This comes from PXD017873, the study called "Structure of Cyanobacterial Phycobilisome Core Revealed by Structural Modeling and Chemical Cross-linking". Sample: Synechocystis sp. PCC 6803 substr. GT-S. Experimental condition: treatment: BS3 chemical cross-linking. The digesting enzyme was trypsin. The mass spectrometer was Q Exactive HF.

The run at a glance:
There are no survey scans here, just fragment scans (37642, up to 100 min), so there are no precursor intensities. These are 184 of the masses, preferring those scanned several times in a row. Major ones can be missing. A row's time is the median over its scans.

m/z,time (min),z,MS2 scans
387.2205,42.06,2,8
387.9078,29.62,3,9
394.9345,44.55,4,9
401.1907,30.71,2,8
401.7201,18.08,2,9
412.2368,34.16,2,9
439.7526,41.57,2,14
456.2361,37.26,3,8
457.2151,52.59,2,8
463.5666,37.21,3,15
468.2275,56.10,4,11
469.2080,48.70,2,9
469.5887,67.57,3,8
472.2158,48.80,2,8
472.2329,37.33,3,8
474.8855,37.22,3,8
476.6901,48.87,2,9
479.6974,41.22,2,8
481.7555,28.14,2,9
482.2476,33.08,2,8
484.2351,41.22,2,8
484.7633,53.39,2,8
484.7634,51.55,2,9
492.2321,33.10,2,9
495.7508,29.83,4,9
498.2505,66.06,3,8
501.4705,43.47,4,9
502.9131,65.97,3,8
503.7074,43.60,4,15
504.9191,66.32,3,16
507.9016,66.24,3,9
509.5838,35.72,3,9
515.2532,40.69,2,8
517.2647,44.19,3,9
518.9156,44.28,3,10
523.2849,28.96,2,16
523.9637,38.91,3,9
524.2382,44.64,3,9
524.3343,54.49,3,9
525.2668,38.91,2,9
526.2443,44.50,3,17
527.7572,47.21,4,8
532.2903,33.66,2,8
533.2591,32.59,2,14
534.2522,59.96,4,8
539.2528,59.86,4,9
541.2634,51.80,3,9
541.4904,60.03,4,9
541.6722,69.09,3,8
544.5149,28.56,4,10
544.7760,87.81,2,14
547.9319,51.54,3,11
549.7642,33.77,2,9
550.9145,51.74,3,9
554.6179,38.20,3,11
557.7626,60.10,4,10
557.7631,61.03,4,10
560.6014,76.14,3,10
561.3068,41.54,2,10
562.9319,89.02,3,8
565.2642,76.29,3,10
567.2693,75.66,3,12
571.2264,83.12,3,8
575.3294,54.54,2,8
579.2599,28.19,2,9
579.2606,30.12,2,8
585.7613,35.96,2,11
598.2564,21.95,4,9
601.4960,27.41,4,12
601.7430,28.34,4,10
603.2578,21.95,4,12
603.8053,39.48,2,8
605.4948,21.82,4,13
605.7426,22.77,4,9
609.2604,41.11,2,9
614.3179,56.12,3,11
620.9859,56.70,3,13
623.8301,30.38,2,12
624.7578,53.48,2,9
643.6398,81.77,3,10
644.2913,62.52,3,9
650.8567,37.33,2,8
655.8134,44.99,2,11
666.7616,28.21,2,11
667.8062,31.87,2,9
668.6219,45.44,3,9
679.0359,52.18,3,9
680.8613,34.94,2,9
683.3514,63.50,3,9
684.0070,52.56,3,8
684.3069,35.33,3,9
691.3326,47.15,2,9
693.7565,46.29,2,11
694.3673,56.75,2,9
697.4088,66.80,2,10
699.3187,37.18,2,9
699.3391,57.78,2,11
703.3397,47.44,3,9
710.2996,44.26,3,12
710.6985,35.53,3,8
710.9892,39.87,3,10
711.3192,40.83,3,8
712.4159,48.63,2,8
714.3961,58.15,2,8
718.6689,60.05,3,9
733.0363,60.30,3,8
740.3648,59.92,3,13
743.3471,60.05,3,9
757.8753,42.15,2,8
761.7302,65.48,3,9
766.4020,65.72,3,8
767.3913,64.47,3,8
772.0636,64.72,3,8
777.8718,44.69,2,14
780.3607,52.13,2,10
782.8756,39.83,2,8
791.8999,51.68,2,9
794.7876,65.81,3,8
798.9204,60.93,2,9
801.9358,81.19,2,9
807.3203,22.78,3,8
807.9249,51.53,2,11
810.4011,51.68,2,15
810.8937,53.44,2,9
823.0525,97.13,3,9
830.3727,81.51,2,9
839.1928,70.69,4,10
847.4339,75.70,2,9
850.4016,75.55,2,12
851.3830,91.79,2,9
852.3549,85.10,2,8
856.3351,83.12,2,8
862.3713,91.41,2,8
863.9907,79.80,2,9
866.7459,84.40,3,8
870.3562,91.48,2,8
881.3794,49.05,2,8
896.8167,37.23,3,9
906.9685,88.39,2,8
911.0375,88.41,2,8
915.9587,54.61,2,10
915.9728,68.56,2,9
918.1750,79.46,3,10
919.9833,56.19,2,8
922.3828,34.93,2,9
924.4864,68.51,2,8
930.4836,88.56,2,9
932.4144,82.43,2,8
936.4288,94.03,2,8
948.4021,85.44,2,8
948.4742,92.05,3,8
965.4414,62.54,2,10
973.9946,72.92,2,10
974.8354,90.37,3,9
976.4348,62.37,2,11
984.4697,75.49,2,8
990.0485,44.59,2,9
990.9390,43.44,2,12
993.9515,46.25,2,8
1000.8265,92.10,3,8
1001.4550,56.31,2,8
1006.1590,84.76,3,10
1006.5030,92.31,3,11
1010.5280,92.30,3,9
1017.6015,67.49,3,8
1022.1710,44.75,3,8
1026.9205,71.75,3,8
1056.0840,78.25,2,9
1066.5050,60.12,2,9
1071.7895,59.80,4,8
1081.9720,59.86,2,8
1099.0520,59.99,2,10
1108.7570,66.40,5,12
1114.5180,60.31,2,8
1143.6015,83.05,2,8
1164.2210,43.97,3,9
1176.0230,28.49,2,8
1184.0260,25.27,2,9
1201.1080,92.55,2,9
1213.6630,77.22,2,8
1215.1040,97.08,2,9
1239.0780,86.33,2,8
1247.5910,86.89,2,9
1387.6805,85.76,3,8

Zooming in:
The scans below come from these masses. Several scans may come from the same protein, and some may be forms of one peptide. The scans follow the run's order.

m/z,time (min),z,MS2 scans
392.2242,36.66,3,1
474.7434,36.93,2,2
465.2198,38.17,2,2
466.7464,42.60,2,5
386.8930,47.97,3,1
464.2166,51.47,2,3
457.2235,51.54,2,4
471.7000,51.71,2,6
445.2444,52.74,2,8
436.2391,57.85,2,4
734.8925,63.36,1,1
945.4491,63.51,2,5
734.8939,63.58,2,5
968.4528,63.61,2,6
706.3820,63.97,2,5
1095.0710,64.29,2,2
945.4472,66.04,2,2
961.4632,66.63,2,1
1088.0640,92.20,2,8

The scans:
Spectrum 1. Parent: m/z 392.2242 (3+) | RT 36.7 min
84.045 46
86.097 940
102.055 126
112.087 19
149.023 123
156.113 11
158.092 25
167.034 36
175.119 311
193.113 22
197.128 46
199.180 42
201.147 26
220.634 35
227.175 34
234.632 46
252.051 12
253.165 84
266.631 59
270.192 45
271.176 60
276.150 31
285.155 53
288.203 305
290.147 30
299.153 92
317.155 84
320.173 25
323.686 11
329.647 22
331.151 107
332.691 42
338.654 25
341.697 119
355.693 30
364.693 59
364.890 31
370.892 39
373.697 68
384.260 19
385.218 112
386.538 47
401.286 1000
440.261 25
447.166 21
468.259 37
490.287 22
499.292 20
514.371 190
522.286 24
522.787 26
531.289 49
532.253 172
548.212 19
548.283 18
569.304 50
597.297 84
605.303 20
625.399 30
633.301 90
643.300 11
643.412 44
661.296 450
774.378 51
Top candidate: LRDM[Oxidation]EIILR
ID confidence: 99%
Competing matches: none
Assigned peaks:
y3+ 401.29
Imm-L/I 86.10
b5+ 661.30
y1+ 175.12
y2+ 288.20
y4+ 514.37
b4+ 532.25
Imm-E 102.06
b3+ 385.22
b5++ 331.15
a5+ 633.30
b5-CH4SO+ 597.30
b2-NH3+ 253.17
y2-NH3+ 271.18
b4++ 266.63
b6+ 774.38
y8++ 531.29
Imm-E-H2O 84.05
b2+ 270.19
y5+ 643.41
internal II-CO 199.18
precursor-CH4SO+++ 370.89
b4-CH4SO+ 468.26
internal II 227.18
y5-H2O+ 625.40
y3++ 201.15
y8-H2O++ isotope 522.79
y1-NH3+ 158.09
y8-H2O++ 522.29
b3++ 193.11
y8-CH4SO++ 499.29
y3-NH3+ 384.26
Imm-R-NH3 112.09
internal RDM[Oxidation]E 548.21

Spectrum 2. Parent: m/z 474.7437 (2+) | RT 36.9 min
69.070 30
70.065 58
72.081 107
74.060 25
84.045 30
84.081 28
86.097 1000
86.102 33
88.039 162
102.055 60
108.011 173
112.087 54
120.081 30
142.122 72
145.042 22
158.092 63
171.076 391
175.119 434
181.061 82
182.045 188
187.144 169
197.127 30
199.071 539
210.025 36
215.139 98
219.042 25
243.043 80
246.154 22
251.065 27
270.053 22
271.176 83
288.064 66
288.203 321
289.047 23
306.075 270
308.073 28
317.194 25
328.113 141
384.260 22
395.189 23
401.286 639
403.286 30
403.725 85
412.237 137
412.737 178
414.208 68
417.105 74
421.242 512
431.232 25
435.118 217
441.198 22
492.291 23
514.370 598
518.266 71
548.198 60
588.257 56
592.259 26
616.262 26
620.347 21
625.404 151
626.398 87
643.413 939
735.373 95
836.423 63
Compared with scan 1, the neutral mass is about 226.18 Da lighter. Recurring here: that scan's y1+, y2+, y3+, y4+ and y5+. Moved by the same mass: scan 1's b4+ to 306.08 (b2+ here), b5+ to 435.12 (b3+ here), b6+ to 548.20 (b4+ here).
Top candidate: [Carbamyl]-DM[Oxidation]EIILR
ID confidence: 80%
Competing matches: none
Assigned peaks:
Imm-L/I 86.10
y5+ 643.41
y3+ 401.29
y4+ 514.37
y1+ 175.12
y2+ 288.20
b2+ 306.08
b3+ 435.12
Imm-D 88.04
y5-H2O+ 625.40
y2-NH3+ 271.18
b3-H2O+ 417.11
b2-H2O+ 288.06
y1-NH3+ 158.09
Imm-E 102.06
b4+ 548.20
Imm-R-NH3 112.09
Imm-E-H2O 84.05
y3-NH3+ 384.26

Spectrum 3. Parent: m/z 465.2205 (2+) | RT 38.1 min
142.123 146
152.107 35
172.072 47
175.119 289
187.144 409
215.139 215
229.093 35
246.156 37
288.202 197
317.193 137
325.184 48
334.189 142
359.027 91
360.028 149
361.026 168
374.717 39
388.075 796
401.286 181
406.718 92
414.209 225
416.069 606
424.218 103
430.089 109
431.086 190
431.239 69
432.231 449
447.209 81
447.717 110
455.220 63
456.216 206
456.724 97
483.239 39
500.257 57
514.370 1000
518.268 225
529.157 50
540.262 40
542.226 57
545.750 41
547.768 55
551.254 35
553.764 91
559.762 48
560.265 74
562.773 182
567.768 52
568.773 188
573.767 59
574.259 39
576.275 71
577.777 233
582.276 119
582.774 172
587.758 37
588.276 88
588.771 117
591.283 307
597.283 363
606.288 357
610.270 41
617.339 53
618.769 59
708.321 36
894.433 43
Against scan 1, the neutral mass is about 245.22 Da lighter. Shared peaks include scan 1's y1+, y2+, y3+ and y4+. Shifted by that mass: that scan's b5+ to 416.07 (b3+ here), b6+ to 529.16 (b4+ here).
Top candidate: DM[Oxidation]EIILR with an aluminium ion in place of three protons (+23.958 Da); the site is not settled
ID confidence: 90%
Competing matches: none
Assigned peaks:
y4+ 514.37
a3+ 388.08
b3+ 416.07
y1+ 175.12
precursor-H2O++ 456.22
y2+ 288.20
y3+ 401.29
b4+ 529.16

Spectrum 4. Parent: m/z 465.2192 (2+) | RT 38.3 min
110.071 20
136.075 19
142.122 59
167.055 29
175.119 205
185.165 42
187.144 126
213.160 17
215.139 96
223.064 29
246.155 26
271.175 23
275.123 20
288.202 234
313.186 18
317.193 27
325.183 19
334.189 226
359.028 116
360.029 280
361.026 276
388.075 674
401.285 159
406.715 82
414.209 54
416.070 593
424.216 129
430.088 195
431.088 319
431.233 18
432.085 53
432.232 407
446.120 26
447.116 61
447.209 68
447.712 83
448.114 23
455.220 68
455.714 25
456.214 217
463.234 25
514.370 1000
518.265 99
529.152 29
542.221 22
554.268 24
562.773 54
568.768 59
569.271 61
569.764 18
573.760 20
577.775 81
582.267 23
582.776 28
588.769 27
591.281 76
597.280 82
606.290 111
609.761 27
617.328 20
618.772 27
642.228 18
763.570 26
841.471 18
The same precursor as scan 3 and at about the same time. Shared peaks include scan 3's b3+, b4+, y1+, y2+, y3+ and y4+.
Top candidate: DM[Oxidation]EIILR, carrying an aluminium ion in place of three protons (+23.958 Da) at an undetermined site
ID confidence: 90%
Competing matches: none
Assigned peaks:
y4+ 514.37
a3+ 388.08
b3+ 416.07
y2+ 288.20
precursor-H2O++ 456.21
y1+ 175.12
y3+ 401.29
b4+ 529.15
y2-NH3+ 271.18

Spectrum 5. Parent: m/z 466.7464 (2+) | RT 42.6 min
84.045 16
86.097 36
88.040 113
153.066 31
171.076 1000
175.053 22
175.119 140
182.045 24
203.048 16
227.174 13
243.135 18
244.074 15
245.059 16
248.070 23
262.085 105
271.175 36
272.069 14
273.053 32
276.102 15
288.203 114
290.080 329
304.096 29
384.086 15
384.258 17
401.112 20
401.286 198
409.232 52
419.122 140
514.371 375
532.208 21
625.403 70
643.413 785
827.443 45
Top candidate: [Carbamyl]-DMEIILR
ID confidence: 25%
Competing matches: none
Assigned peaks:
y5+ 643.41
y4+ 514.37
b2+ 290.08
y3+ 401.29
y1+ 175.12
b3+ 419.12
y2+ 288.20
Imm-D 88.04
a2+ 262.09
y5-H2O+ 625.40
Imm-L/I 86.10
y2-NH3+ 271.18
b4+ 532.21
b3-H2O+ 401.11
internal EI 243.14
y3-NH3+ 384.26
Imm-E-H2O 84.05
b2-H2O+ 272.07
internal II 227.17

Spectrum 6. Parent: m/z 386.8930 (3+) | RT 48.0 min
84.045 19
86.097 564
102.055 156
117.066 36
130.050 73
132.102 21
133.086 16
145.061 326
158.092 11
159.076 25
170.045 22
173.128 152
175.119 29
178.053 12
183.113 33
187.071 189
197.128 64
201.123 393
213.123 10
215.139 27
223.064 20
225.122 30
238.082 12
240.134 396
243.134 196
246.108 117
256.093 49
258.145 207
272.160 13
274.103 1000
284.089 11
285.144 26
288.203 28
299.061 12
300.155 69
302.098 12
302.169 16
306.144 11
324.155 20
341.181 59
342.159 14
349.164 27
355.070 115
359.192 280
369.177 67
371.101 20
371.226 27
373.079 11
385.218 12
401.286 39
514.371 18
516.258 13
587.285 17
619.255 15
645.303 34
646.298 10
Relative to scan 1, this peptide measures about 15.99 Da lighter. The peaks in common include scan 1's b3+, y1+, y2+, y3+ and y4+. Shifted by that mass: that scan's b4+ to 516.26, b5+ to 645.30.
Top candidate: LRDMEIILR
ID confidence: 85%
Competing matches: none
Assigned peaks:
Imm-L/I 86.10
Imm-E 102.06
y3+ 401.29
b5+ 645.30
y1+ 175.12
y2+ 288.20
Imm-E-H2O 84.05
y4+ 514.37
b4+ 516.26
b3+ 385.22
y1-NH3+ 158.09

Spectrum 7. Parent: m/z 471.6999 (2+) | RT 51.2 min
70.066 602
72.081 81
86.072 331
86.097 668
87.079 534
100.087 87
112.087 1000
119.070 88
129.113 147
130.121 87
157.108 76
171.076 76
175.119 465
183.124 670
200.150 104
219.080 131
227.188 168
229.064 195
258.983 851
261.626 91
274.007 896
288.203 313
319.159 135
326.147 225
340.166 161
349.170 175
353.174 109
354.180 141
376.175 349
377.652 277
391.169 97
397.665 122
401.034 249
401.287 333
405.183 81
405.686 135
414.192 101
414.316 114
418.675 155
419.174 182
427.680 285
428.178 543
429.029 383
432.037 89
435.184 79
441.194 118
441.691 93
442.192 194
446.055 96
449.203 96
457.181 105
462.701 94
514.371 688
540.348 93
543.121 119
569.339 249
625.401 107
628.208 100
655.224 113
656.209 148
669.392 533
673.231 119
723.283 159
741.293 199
Relative to scan 6, this peptide measures about 216.27 Da lighter. The peaks in common include scan 6's y1+, y2+, y3+ and y4+. Shifted by that mass: that scan's b5+ to 429.03 (b3+ here).
Top candidate: DMEIILR with an iron(III) ion in place of three protons (+52.911 Da) (unlocalised)
ID confidence: 90%
Competing matches: none
Assigned peaks:
Imm-R-NH3 112.09
y4+ 514.37
Imm-L/I 86.10
y1+ 175.12
b3+ 429.03
y3+ 401.29
y2+ 288.20
a3+ 401.03
b2-H2O+ 229.06
Imm-R 129.11
a2+ 219.08
y6-H2O++ 405.18
y1-H2O+ 157.11

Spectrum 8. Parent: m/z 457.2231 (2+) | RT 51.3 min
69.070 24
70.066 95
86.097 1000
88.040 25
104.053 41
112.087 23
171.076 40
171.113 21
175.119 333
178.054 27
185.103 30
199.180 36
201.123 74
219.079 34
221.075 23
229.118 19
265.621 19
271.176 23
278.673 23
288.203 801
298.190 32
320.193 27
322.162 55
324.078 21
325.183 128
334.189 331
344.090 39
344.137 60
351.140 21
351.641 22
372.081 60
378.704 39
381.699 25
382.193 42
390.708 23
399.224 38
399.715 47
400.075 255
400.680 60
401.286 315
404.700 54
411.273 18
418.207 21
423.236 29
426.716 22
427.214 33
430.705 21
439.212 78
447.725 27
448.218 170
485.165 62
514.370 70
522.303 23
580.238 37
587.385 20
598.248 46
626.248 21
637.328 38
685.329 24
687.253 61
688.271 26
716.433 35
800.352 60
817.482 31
Against scan 4, the neutral mass is about 15.99 Da lighter. The peaks in common include that scan's y1+, y2+, y3+ and y4+. Moved by the same mass: scan 4's b3+ to 400.08.
Top candidate: DMEIILR plus an aluminium ion in place of three protons (+23.958 Da), site not determined
ID confidence: 90%
Competing matches: none
Assigned peaks:
Imm-L/I 86.10
y2+ 288.20
y1+ 175.12
y5++ 334.19
y3+ 401.29
b3+ 400.08
precursor-H2O++ 448.22
y5-H2O++ 325.18
y4+ 514.37
a3+ 372.08
a5+ 598.25
Imm-M 104.05
a2+ 219.08
a1+ 88.04
y6-H2O++ 390.71
Imm-R-NH3 112.09
y2-NH3+ 271.18
b5+ 626.25

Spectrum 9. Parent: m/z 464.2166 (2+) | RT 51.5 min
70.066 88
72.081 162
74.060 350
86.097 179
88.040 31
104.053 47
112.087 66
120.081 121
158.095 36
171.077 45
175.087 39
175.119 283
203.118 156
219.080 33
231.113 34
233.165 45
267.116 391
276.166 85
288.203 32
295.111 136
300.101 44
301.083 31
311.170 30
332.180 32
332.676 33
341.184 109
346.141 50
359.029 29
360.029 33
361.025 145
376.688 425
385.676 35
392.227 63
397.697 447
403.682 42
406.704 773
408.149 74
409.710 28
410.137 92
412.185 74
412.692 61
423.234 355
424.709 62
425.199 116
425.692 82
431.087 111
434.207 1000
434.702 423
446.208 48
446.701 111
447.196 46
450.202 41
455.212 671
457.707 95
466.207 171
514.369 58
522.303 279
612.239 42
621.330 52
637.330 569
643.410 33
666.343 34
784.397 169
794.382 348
Top candidate: DMEIILR + a calcium ion in place of two protons (+37.947 Da) (site open)
ID confidence: 40%
Competing matches: none
Assigned peaks:
precursor-H2O++ 455.21
y1+ 175.12
Imm-L/I 86.10
Imm-R-NH3 112.09
y4+ 514.37
Imm-M 104.05
y1-NH3+ 158.10
y5+ 643.41
y2+ 288.20

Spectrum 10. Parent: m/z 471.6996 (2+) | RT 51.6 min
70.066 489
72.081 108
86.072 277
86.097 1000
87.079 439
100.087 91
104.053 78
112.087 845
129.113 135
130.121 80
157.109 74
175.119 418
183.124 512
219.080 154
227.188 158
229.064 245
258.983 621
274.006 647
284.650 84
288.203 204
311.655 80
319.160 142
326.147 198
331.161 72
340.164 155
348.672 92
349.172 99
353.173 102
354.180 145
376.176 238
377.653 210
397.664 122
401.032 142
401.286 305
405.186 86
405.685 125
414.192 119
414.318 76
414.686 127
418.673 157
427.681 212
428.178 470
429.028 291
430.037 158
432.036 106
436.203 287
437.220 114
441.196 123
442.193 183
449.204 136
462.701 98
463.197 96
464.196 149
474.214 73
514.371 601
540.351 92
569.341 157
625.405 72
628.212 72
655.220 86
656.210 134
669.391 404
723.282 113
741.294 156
The same precursor as scan 7 and at about the same time. The peaks in common include scan 7's b3+, y1+, y2+, y3+ and y4+.
Top candidate: DMEIILR with an iron(III) ion in place of three protons (+52.911 Da); the site is not settled
ID confidence: 90%
Competing matches: none
Assigned peaks:
Imm-L/I 86.10
Imm-R-NH3 112.09
y4+ 514.37
y1+ 175.12
y3+ 401.29
b3+ 429.03
b2-H2O+ 229.06
y2+ 288.20
a2+ 219.08
a3+ 401.03
Imm-R 129.11
Imm-M 104.05
y1-H2O+ 157.11

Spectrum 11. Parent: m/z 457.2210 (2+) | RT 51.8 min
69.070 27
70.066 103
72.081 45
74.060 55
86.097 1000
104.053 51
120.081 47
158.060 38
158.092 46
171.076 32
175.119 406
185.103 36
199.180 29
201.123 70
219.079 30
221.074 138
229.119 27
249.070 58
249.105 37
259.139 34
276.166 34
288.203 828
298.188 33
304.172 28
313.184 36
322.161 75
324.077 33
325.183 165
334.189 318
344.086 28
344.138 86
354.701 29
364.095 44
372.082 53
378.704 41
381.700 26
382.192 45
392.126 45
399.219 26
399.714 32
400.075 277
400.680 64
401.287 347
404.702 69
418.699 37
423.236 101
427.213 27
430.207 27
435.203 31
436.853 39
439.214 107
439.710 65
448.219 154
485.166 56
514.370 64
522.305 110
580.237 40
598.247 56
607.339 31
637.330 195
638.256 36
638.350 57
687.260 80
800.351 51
Top candidate: unassigned

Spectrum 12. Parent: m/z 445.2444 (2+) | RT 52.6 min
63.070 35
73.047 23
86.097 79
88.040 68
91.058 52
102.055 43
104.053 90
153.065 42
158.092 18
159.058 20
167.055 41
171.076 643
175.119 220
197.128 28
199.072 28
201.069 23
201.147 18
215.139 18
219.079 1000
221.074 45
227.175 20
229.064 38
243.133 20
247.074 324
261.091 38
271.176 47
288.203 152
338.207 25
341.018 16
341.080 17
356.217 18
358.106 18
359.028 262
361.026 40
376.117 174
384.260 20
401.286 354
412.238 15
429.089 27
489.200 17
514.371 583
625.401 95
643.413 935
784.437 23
Compared with scan 8, this peptide measures about 23.96 Da lighter. Recurring here: that scan's y1+, y2+, y3+ and y4+. Moved by the same mass: that scan's b3+ to 376.12.
Top candidate: DMEIILR
ID confidence: 99%
Competing matches: none
Assigned peaks:
a2+ 219.08
y5+ 643.41
y4+ 514.37
y3+ 401.29
b2+ 247.07
y1+ 175.12
b3+ 376.12
y2+ 288.20
y5-H2O+ 625.40
Imm-M 104.05
Imm-L/I 86.10
a1+ 88.04
y2-NH3+ 271.18
Imm-E 102.06
internal ME 261.09
b2-H2O+ 229.06
internal EII-H2O 338.21
internal II 227.18
internal EI 243.13
y3-NH3+ 384.26
internal EII 356.22
b3-H2O+ 358.11
internal EI-CO 215.14
y1-NH3+ 158.09
b4+ 489.20

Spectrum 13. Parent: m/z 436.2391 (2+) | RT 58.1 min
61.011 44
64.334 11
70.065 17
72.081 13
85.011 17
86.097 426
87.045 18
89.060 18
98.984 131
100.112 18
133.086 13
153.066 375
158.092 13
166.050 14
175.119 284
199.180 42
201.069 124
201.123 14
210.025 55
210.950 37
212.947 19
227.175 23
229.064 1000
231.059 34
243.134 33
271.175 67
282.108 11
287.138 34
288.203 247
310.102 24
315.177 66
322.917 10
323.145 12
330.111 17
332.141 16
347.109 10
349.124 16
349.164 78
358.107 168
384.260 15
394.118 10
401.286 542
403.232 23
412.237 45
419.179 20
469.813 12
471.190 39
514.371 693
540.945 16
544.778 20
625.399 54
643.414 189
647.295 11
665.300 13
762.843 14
Compared with scan 12, this peptide measures about 18.01 Da lighter. Recurring here: scan 12's y1+, y2+, y3+, y4+ and y5+. Shifted by that mass: scan 12's b2+ to 229.06, b3+ to 358.11, b4+ to 471.19.
Top candidate: D[Dehydrated]MEIILR
ID confidence: 90%
Competing matches: none
Assigned peaks:
b2+ 229.06
y4+ 514.37
y3+ 401.29
Imm-L/I 86.10
y1+ 175.12
y2+ 288.20
y5+ 643.41
b3+ 358.11
a2+ 201.07
y2-NH3+ 271.18
y5-H2O+ 625.40
internal II-CO 199.18
b4+ 471.19
internal EI 243.13
internal II 227.18
a3+ 330.11
y3-NH3+ 384.26
y1-NH3+ 158.09

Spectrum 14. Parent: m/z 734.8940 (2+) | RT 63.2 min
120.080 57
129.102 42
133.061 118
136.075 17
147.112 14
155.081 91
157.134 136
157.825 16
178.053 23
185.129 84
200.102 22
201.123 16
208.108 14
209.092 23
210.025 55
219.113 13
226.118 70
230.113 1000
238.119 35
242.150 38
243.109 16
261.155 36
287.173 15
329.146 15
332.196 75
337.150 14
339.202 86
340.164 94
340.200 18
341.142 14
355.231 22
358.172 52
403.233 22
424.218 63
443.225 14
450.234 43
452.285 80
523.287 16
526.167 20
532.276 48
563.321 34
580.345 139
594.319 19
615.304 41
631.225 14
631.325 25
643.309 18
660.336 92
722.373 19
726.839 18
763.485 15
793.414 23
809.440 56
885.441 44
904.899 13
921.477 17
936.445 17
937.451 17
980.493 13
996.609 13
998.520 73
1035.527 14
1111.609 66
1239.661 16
Top candidate: ALFAEQPQLIQPGG
ID confidence: 99%
Competing matches: none
Assigned peaks:
y3+ 230.11
internal PQLIQ 580.35
a2+ 157.13
y2+ 133.06
y4-H2O+ 340.16
b6+ 660.34
internal PG 155.08
internal PQL 339.20
b2+ 185.13
internal PQLI 452.29
b3+ 332.20
b9+ 998.52
internal QP 226.12
b10+ 1111.61
Imm-F 120.08
y8+ 809.44
y4+ 358.17
b5+ 532.28
b8+ 885.44
internal QL 242.15
b4+ 403.23
internal QLI 355.23
b6-NH3+ 643.31
b11+ 1239.66
internal AEQ 329.15
y4-NH3+ 341.14
internal FA 219.11

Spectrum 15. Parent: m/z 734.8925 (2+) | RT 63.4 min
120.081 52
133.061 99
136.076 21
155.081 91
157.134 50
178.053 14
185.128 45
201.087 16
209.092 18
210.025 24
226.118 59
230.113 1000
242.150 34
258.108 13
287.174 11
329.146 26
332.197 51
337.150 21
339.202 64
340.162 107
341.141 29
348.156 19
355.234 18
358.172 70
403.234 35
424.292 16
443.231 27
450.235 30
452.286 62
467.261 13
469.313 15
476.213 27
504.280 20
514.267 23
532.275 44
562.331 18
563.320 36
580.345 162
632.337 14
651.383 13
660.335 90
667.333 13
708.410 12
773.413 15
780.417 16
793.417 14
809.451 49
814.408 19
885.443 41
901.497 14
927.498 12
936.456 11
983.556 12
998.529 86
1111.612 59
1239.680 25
Same precursor as scan 14 and at about the same time. Recurring here: scan 14's b8+, b9+, b10+, b11+, y2+, y3+, y4+ and y8+.
Top candidate: ALFAEQPQLIQPGG
ID confidence: 99%
Competing matches: none
Assigned peaks:
y3+ 230.11
internal PQLIQ 580.35
y4-H2O+ 340.16
y2+ 133.06
internal PG 155.08
b6+ 660.34
b9+ 998.53
y4+ 358.17
internal PQL 339.20
internal PQLI 452.29
b10+ 1111.61
internal QP 226.12
Imm-F 120.08
b3+ 332.20
a2+ 157.13
y8+ 809.45
b2+ 185.13
b5+ 532.28
b8+ 885.44
b4+ 403.23
internal QL 242.15
internal FAEQ 476.21
internal AEQ 329.15
b11+ 1239.68
b5-H2O+ 514.27
a5+ 504.28
internal FAE 348.16
internal QLI 355.23
internal AE 201.09
a6+ 632.34
internal EQ 258.11
internal QPQL 467.26

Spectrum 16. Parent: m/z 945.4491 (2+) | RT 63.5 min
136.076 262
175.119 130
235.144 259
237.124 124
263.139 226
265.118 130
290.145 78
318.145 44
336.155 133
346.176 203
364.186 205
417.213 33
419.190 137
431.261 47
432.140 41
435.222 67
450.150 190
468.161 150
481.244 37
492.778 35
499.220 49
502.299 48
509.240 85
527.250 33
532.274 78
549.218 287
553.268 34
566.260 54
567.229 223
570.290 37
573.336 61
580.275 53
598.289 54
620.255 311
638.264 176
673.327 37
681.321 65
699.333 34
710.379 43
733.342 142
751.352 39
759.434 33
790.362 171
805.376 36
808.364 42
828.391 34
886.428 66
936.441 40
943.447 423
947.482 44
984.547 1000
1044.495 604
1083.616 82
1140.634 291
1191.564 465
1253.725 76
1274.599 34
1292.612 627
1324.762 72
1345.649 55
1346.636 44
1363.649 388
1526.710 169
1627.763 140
Top candidate: YVTYATFTGD[Dehydrated]ASVLEDR
ID confidence: 65%
Competing matches: YVTYATFTGDAS[Dehydrated]VLEDR (confidence 25%)
Assigned peaks (top candidate):
y12+ 1292.61
y10+ 1044.50
y11+ 1191.56
y9+ 943.45
y13+ 1363.65
Imm-Y 136.08
a2+ 235.14
b2+ 263.14
b3+ 364.19
b3-H2O+ 346.18
y14+ 1526.71
y15+ 1627.76
y3+ 419.19
internal TYA 336.16
y1+ 175.12
internal TY 265.12
internal TY-CO 237.12
b4-H2O+ 509.24
y4+ 532.27
y2+ 290.15
internal VTYA 435.22
y8+ 886.43
b6-H2O+ 681.32
y13-H2O+ 1345.65
b5+ 598.29
b5-H2O+ 580.28
internal TYA-H2O 318.15
precursor-H2O++ 936.44
a5+ 570.29
y13-H2O++ 673.33
y15-H2O++ 805.38
b7-H2O+ 828.39
b6+ 699.33
y12-H2O+ 1274.60
b4+ 527.25

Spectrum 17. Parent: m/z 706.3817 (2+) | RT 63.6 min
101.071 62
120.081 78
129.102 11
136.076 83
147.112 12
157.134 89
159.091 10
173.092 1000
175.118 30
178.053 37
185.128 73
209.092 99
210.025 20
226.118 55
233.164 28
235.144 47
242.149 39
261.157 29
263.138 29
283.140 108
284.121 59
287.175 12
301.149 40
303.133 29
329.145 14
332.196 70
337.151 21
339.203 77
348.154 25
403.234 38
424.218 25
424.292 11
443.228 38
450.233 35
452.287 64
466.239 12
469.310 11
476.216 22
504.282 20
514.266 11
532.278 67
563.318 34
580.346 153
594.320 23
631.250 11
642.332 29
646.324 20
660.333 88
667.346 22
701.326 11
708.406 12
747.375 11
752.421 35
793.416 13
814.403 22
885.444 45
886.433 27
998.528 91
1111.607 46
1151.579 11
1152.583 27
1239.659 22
Compared with scan 15, the neutral mass is about 57.02 Da lighter. The peaks in common include scan 15's b3+, b4+, b5+, b6+, b8+, b9+, b10+ and b11+. Moved by the same mass: that scan's y3+ to 173.09 (y2+ here), y4+ to 301.15 (y3+ here), y8+ to 752.42 (y7+ here).
Top candidate: ALFAEQPQLIQPG
ID confidence: 99%
Competing matches: none
Assigned peaks:
y2+ 173.09
internal PQLIQ 580.35
y3-H2O+ 283.14
b9+ 998.53
a2+ 157.13
b6+ 660.33
Imm-F 120.08
internal PQL 339.20
b2+ 185.13
b3+ 332.20
b5+ 532.28
internal PQLI 452.29
Imm-Q 101.07
y3-NH3+ 284.12
internal QP 226.12
b10+ 1111.61
b8+ 885.44
y3+ 301.15
internal QL 242.15
b4+ 403.23
y7+ 752.42
b6-H2O+ 642.33
internal LF 261.16
internal LF-CO 233.16
internal FAE 348.15
internal FAEQ 476.22
b11+ 1239.66
a5+ 504.28
internal AEQ 329.15
b5-H2O+ 514.27

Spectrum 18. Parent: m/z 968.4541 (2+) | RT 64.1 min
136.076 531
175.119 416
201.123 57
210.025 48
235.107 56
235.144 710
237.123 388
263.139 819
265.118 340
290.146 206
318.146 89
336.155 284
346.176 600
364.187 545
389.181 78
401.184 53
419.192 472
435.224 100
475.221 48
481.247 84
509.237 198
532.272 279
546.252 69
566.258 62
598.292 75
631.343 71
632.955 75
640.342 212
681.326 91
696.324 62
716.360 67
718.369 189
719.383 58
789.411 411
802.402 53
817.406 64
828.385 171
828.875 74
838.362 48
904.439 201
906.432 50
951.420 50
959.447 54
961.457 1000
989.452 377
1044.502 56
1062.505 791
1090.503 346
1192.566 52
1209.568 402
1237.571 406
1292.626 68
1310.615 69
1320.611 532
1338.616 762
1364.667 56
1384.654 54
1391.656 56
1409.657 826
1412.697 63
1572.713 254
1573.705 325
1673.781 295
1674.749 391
Top candidate: YVTYATFT[Formyl]GDASVLEDR
ID confidence: 75%
Competing matches: YVTYAT[Formyl]FTGDASVLEDR (confidence 10%)
Assigned peaks (top candidate):
y9+ 961.46
y13+ 1409.66
b2+ 263.14
y12+ 1338.62
a2+ 235.14
b3-H2O+ 346.18
b3+ 364.19
y12-H2O+ 1320.61
Imm-Y 136.08
y3+ 419.19
y1+ 175.12
y7+ 789.41
y11+ 1237.57
internal TY-CO 237.12
y10+ 1090.50
internal TY 265.12
y14+ isotope 1573.71
y15+ 1673.78
internal TYA 336.16
y4+ 532.27
y14+ 1572.71
y2+ 290.15
y8+ 904.44
b4-H2O+ 509.24
y6+ 718.37
internal VTYA 435.22
b6-H2O+ 681.33
internal TYA-H2O 318.15
b5+ 598.29
y15-NH3++ 828.88
y5+ 631.34
y13-H2O++ 696.32
internal VT 201.12
y13-H2O+ 1391.66
internal YA 235.11
precursor-H2O++ 959.45

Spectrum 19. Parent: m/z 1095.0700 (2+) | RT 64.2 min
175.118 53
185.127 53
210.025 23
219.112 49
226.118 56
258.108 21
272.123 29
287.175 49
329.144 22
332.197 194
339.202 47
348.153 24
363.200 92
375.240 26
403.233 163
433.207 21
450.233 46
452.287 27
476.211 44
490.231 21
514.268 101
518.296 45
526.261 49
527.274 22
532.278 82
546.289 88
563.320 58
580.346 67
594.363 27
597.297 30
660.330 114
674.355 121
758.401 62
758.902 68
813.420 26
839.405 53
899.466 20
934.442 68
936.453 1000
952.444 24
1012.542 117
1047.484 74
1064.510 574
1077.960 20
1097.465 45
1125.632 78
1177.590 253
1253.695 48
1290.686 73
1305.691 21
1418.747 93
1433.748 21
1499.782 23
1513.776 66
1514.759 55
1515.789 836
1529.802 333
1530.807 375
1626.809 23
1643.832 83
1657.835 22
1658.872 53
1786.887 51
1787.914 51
Top candidate: no confident match

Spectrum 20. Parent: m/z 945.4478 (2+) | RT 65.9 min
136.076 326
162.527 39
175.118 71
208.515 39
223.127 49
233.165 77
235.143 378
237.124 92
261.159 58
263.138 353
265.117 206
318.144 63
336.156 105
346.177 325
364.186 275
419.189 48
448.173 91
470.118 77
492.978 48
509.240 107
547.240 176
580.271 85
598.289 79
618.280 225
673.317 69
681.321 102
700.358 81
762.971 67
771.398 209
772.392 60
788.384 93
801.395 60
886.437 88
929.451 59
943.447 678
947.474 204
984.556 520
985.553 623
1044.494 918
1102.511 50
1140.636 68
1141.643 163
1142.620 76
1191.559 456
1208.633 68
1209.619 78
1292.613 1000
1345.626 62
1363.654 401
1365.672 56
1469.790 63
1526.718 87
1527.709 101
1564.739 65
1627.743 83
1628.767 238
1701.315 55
Top candidate: YVTYATFTGDAS[Dehydrated]VLEDR
ID confidence: 70%
Competing matches: YVTYATFTGDASVLED[Dehydrated]R (confidence 15%)
Assigned peaks (top candidate):
y12+ 1292.61
y10+ 1044.49
y9+ 943.45
y11+ 1191.56
y13+ 1363.65
a2+ 235.14
b2+ 263.14
Imm-Y 136.08
b3-H2O+ 346.18
b3+ 364.19
y7+ 771.40
internal TY 265.12
b4-H2O+ 509.24
internal TYA 336.16
b6-H2O+ 681.32
y14+ isotope 1527.71
internal TY-CO 237.12
y8+ 886.44
y14+ 1526.72
b5-H2O+ 580.27
y15+ 1627.74
y6+ 700.36
b5+ 598.29
y1+ 175.12
y13-H2O++ 673.32
internal TYA-H2O 318.14
y13-H2O+ 1345.63
b8-H2O+ 929.45
y3+ 419.19

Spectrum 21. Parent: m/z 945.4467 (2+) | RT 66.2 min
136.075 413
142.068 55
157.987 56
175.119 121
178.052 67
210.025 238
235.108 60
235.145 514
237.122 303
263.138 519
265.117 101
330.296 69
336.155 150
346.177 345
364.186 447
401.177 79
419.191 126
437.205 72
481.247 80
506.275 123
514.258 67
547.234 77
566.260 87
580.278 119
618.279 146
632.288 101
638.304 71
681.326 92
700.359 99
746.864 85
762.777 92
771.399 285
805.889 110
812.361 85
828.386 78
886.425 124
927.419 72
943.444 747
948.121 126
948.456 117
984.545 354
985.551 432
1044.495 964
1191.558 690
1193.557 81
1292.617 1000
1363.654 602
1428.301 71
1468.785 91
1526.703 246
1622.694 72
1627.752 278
Top candidate: YVTYATFTGDASVLED[Dehydrated]R
ID confidence: 60%
Competing matches: YVTYATFTGDASVLE[Dehydrated]DR (confidence 15%); YVTYATFTGDAS[Dehydrated]VLEDR (confidence 10%)
Assigned peaks (top candidate):
y12+ 1292.62
y10+ 1044.50
y9+ 943.44
y11+ 1191.56
y13+ 1363.65
b2+ 263.14
a2+ 235.15
b3+ 364.19
Imm-Y 136.08
b3-H2O+ 346.18
internal TY-CO 237.12
y7+ 771.40
y15+ 1627.75
y14+ 1526.70
internal TYA 336.16
y8+ 886.43
y1+ 175.12
b5-H2O+ 580.28
internal TY 265.12
y6+ 700.36
b6-H2O+ 681.33
y3+ 401.18
b7-H2O+ 828.39
internal TYAT 437.21
y12-NH3++ 638.30
y4+ 514.26
internal YA 235.11

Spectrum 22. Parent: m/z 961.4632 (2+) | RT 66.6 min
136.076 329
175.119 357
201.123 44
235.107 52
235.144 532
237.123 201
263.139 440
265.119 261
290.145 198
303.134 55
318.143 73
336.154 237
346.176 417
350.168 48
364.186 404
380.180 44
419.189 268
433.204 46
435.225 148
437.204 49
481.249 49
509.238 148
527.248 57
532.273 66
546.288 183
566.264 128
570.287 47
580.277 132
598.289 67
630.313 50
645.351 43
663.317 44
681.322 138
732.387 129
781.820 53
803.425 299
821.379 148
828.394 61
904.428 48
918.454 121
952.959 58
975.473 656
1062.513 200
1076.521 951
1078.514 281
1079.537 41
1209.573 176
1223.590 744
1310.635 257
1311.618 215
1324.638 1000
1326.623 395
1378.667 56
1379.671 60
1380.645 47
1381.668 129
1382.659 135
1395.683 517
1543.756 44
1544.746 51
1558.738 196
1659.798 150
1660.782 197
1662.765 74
Top candidate: YVTYATFTGDASVLE[Methyl]DR
ID confidence: 85%
Competing matches: none
Assigned peaks:
y12+ 1324.64
y10+ 1076.52
y11+ 1223.59
y9+ 975.47
a2+ 235.14
y13+ 1395.68
b2+ 263.14
b3-H2O+ 346.18
b3+ 364.19
y1+ 175.12
Imm-Y 136.08
y7+ 803.43
internal TY 265.12
internal TYA 336.15
internal TY-CO 237.12
y2+ 290.15
y14+ 1558.74
y4+ 546.29
y15+ 1659.80
b4-H2O+ 509.24
internal VTYA 435.23
b6-H2O+ 681.32
b5-H2O+ 580.28
y6+ 732.39
y8+ 918.45
internal TYA-H2O 318.14
b5+ 598.29
b7-H2O+ 828.39
b4+ 527.25
internal YA 235.11
internal TYAT 437.20
y3+ 433.20
internal VT 201.12
y5+ 645.35

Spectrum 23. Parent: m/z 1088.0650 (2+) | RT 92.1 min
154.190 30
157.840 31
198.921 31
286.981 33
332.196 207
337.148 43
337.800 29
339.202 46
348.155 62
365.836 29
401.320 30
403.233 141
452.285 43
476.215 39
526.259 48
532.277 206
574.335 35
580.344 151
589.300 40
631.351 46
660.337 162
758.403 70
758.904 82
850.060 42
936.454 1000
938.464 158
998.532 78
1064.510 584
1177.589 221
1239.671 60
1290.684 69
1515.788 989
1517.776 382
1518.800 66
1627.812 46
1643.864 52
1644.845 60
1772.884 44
Top candidate: no peptide assigned

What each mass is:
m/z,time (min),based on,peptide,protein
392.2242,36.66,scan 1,LRDM[Oxidation]EIILR,cpcB
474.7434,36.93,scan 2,[Carbamyl]-DM[Oxidation]EIILR (uncertain),"cpcB, if the peptide is right"
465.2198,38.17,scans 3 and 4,DM[Oxidation]EIILR with an aluminium ion in place of three protons (+23.958 Da); the site is not settled,cpcB
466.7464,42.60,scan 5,[Carbamyl]-DMEIILR (only a guess),"cpcB, if the peptide is right"
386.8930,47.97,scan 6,LRDMEIILR,cpcB
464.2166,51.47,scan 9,"DMEIILR and a calcium ion in place of two protons (+37.947 Da), position not fixed by the fragments (only a guess)","cpcB, if the peptide is right"
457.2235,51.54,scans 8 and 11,DMEIILR with an aluminium ion in place of three protons (+23.958 Da); the site is not settled,cpcB
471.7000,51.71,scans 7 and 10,"DMEIILR, carrying an iron(III) ion in place of three protons (+52.911 Da) at an undetermined site",cpcB
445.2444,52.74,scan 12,DMEIILR,cpcB
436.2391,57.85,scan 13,D[Dehydrated]MEIILR,cpcB
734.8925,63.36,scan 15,ALFAEQPQLIQPGG,cpcB
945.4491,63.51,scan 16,YVTYATFTGD[Dehydrated]ASVLEDR (site uncertain),cpcB
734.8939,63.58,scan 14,ALFAEQPQLIQPGG,cpcB
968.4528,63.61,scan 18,YVTYATFT[Formyl]GDASVLEDR (site uncertain),cpcB
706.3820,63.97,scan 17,ALFAEQPQLIQPG,cpcB
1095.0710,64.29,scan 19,unknown,-
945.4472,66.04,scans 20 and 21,YVTYATFTGDAS[Dehydrated]VLEDR (site uncertain),cpcB
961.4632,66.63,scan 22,YVTYATFTGDASVLE[Methyl]DR,cpcB
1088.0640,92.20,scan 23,unknown,-

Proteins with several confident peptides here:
- Scans 1, 3, 4, 6, 7, 8, 10, 12, 13, 14, 15, 16, 17, 18, 20, 21 and 22: 5 peptides of C-phycocyanin beta subunit (cpcB, Q54714). These scans cover residues 58-71 and 83-108 of its 172 residues. Scans 2, 5 and 9 may belong here too.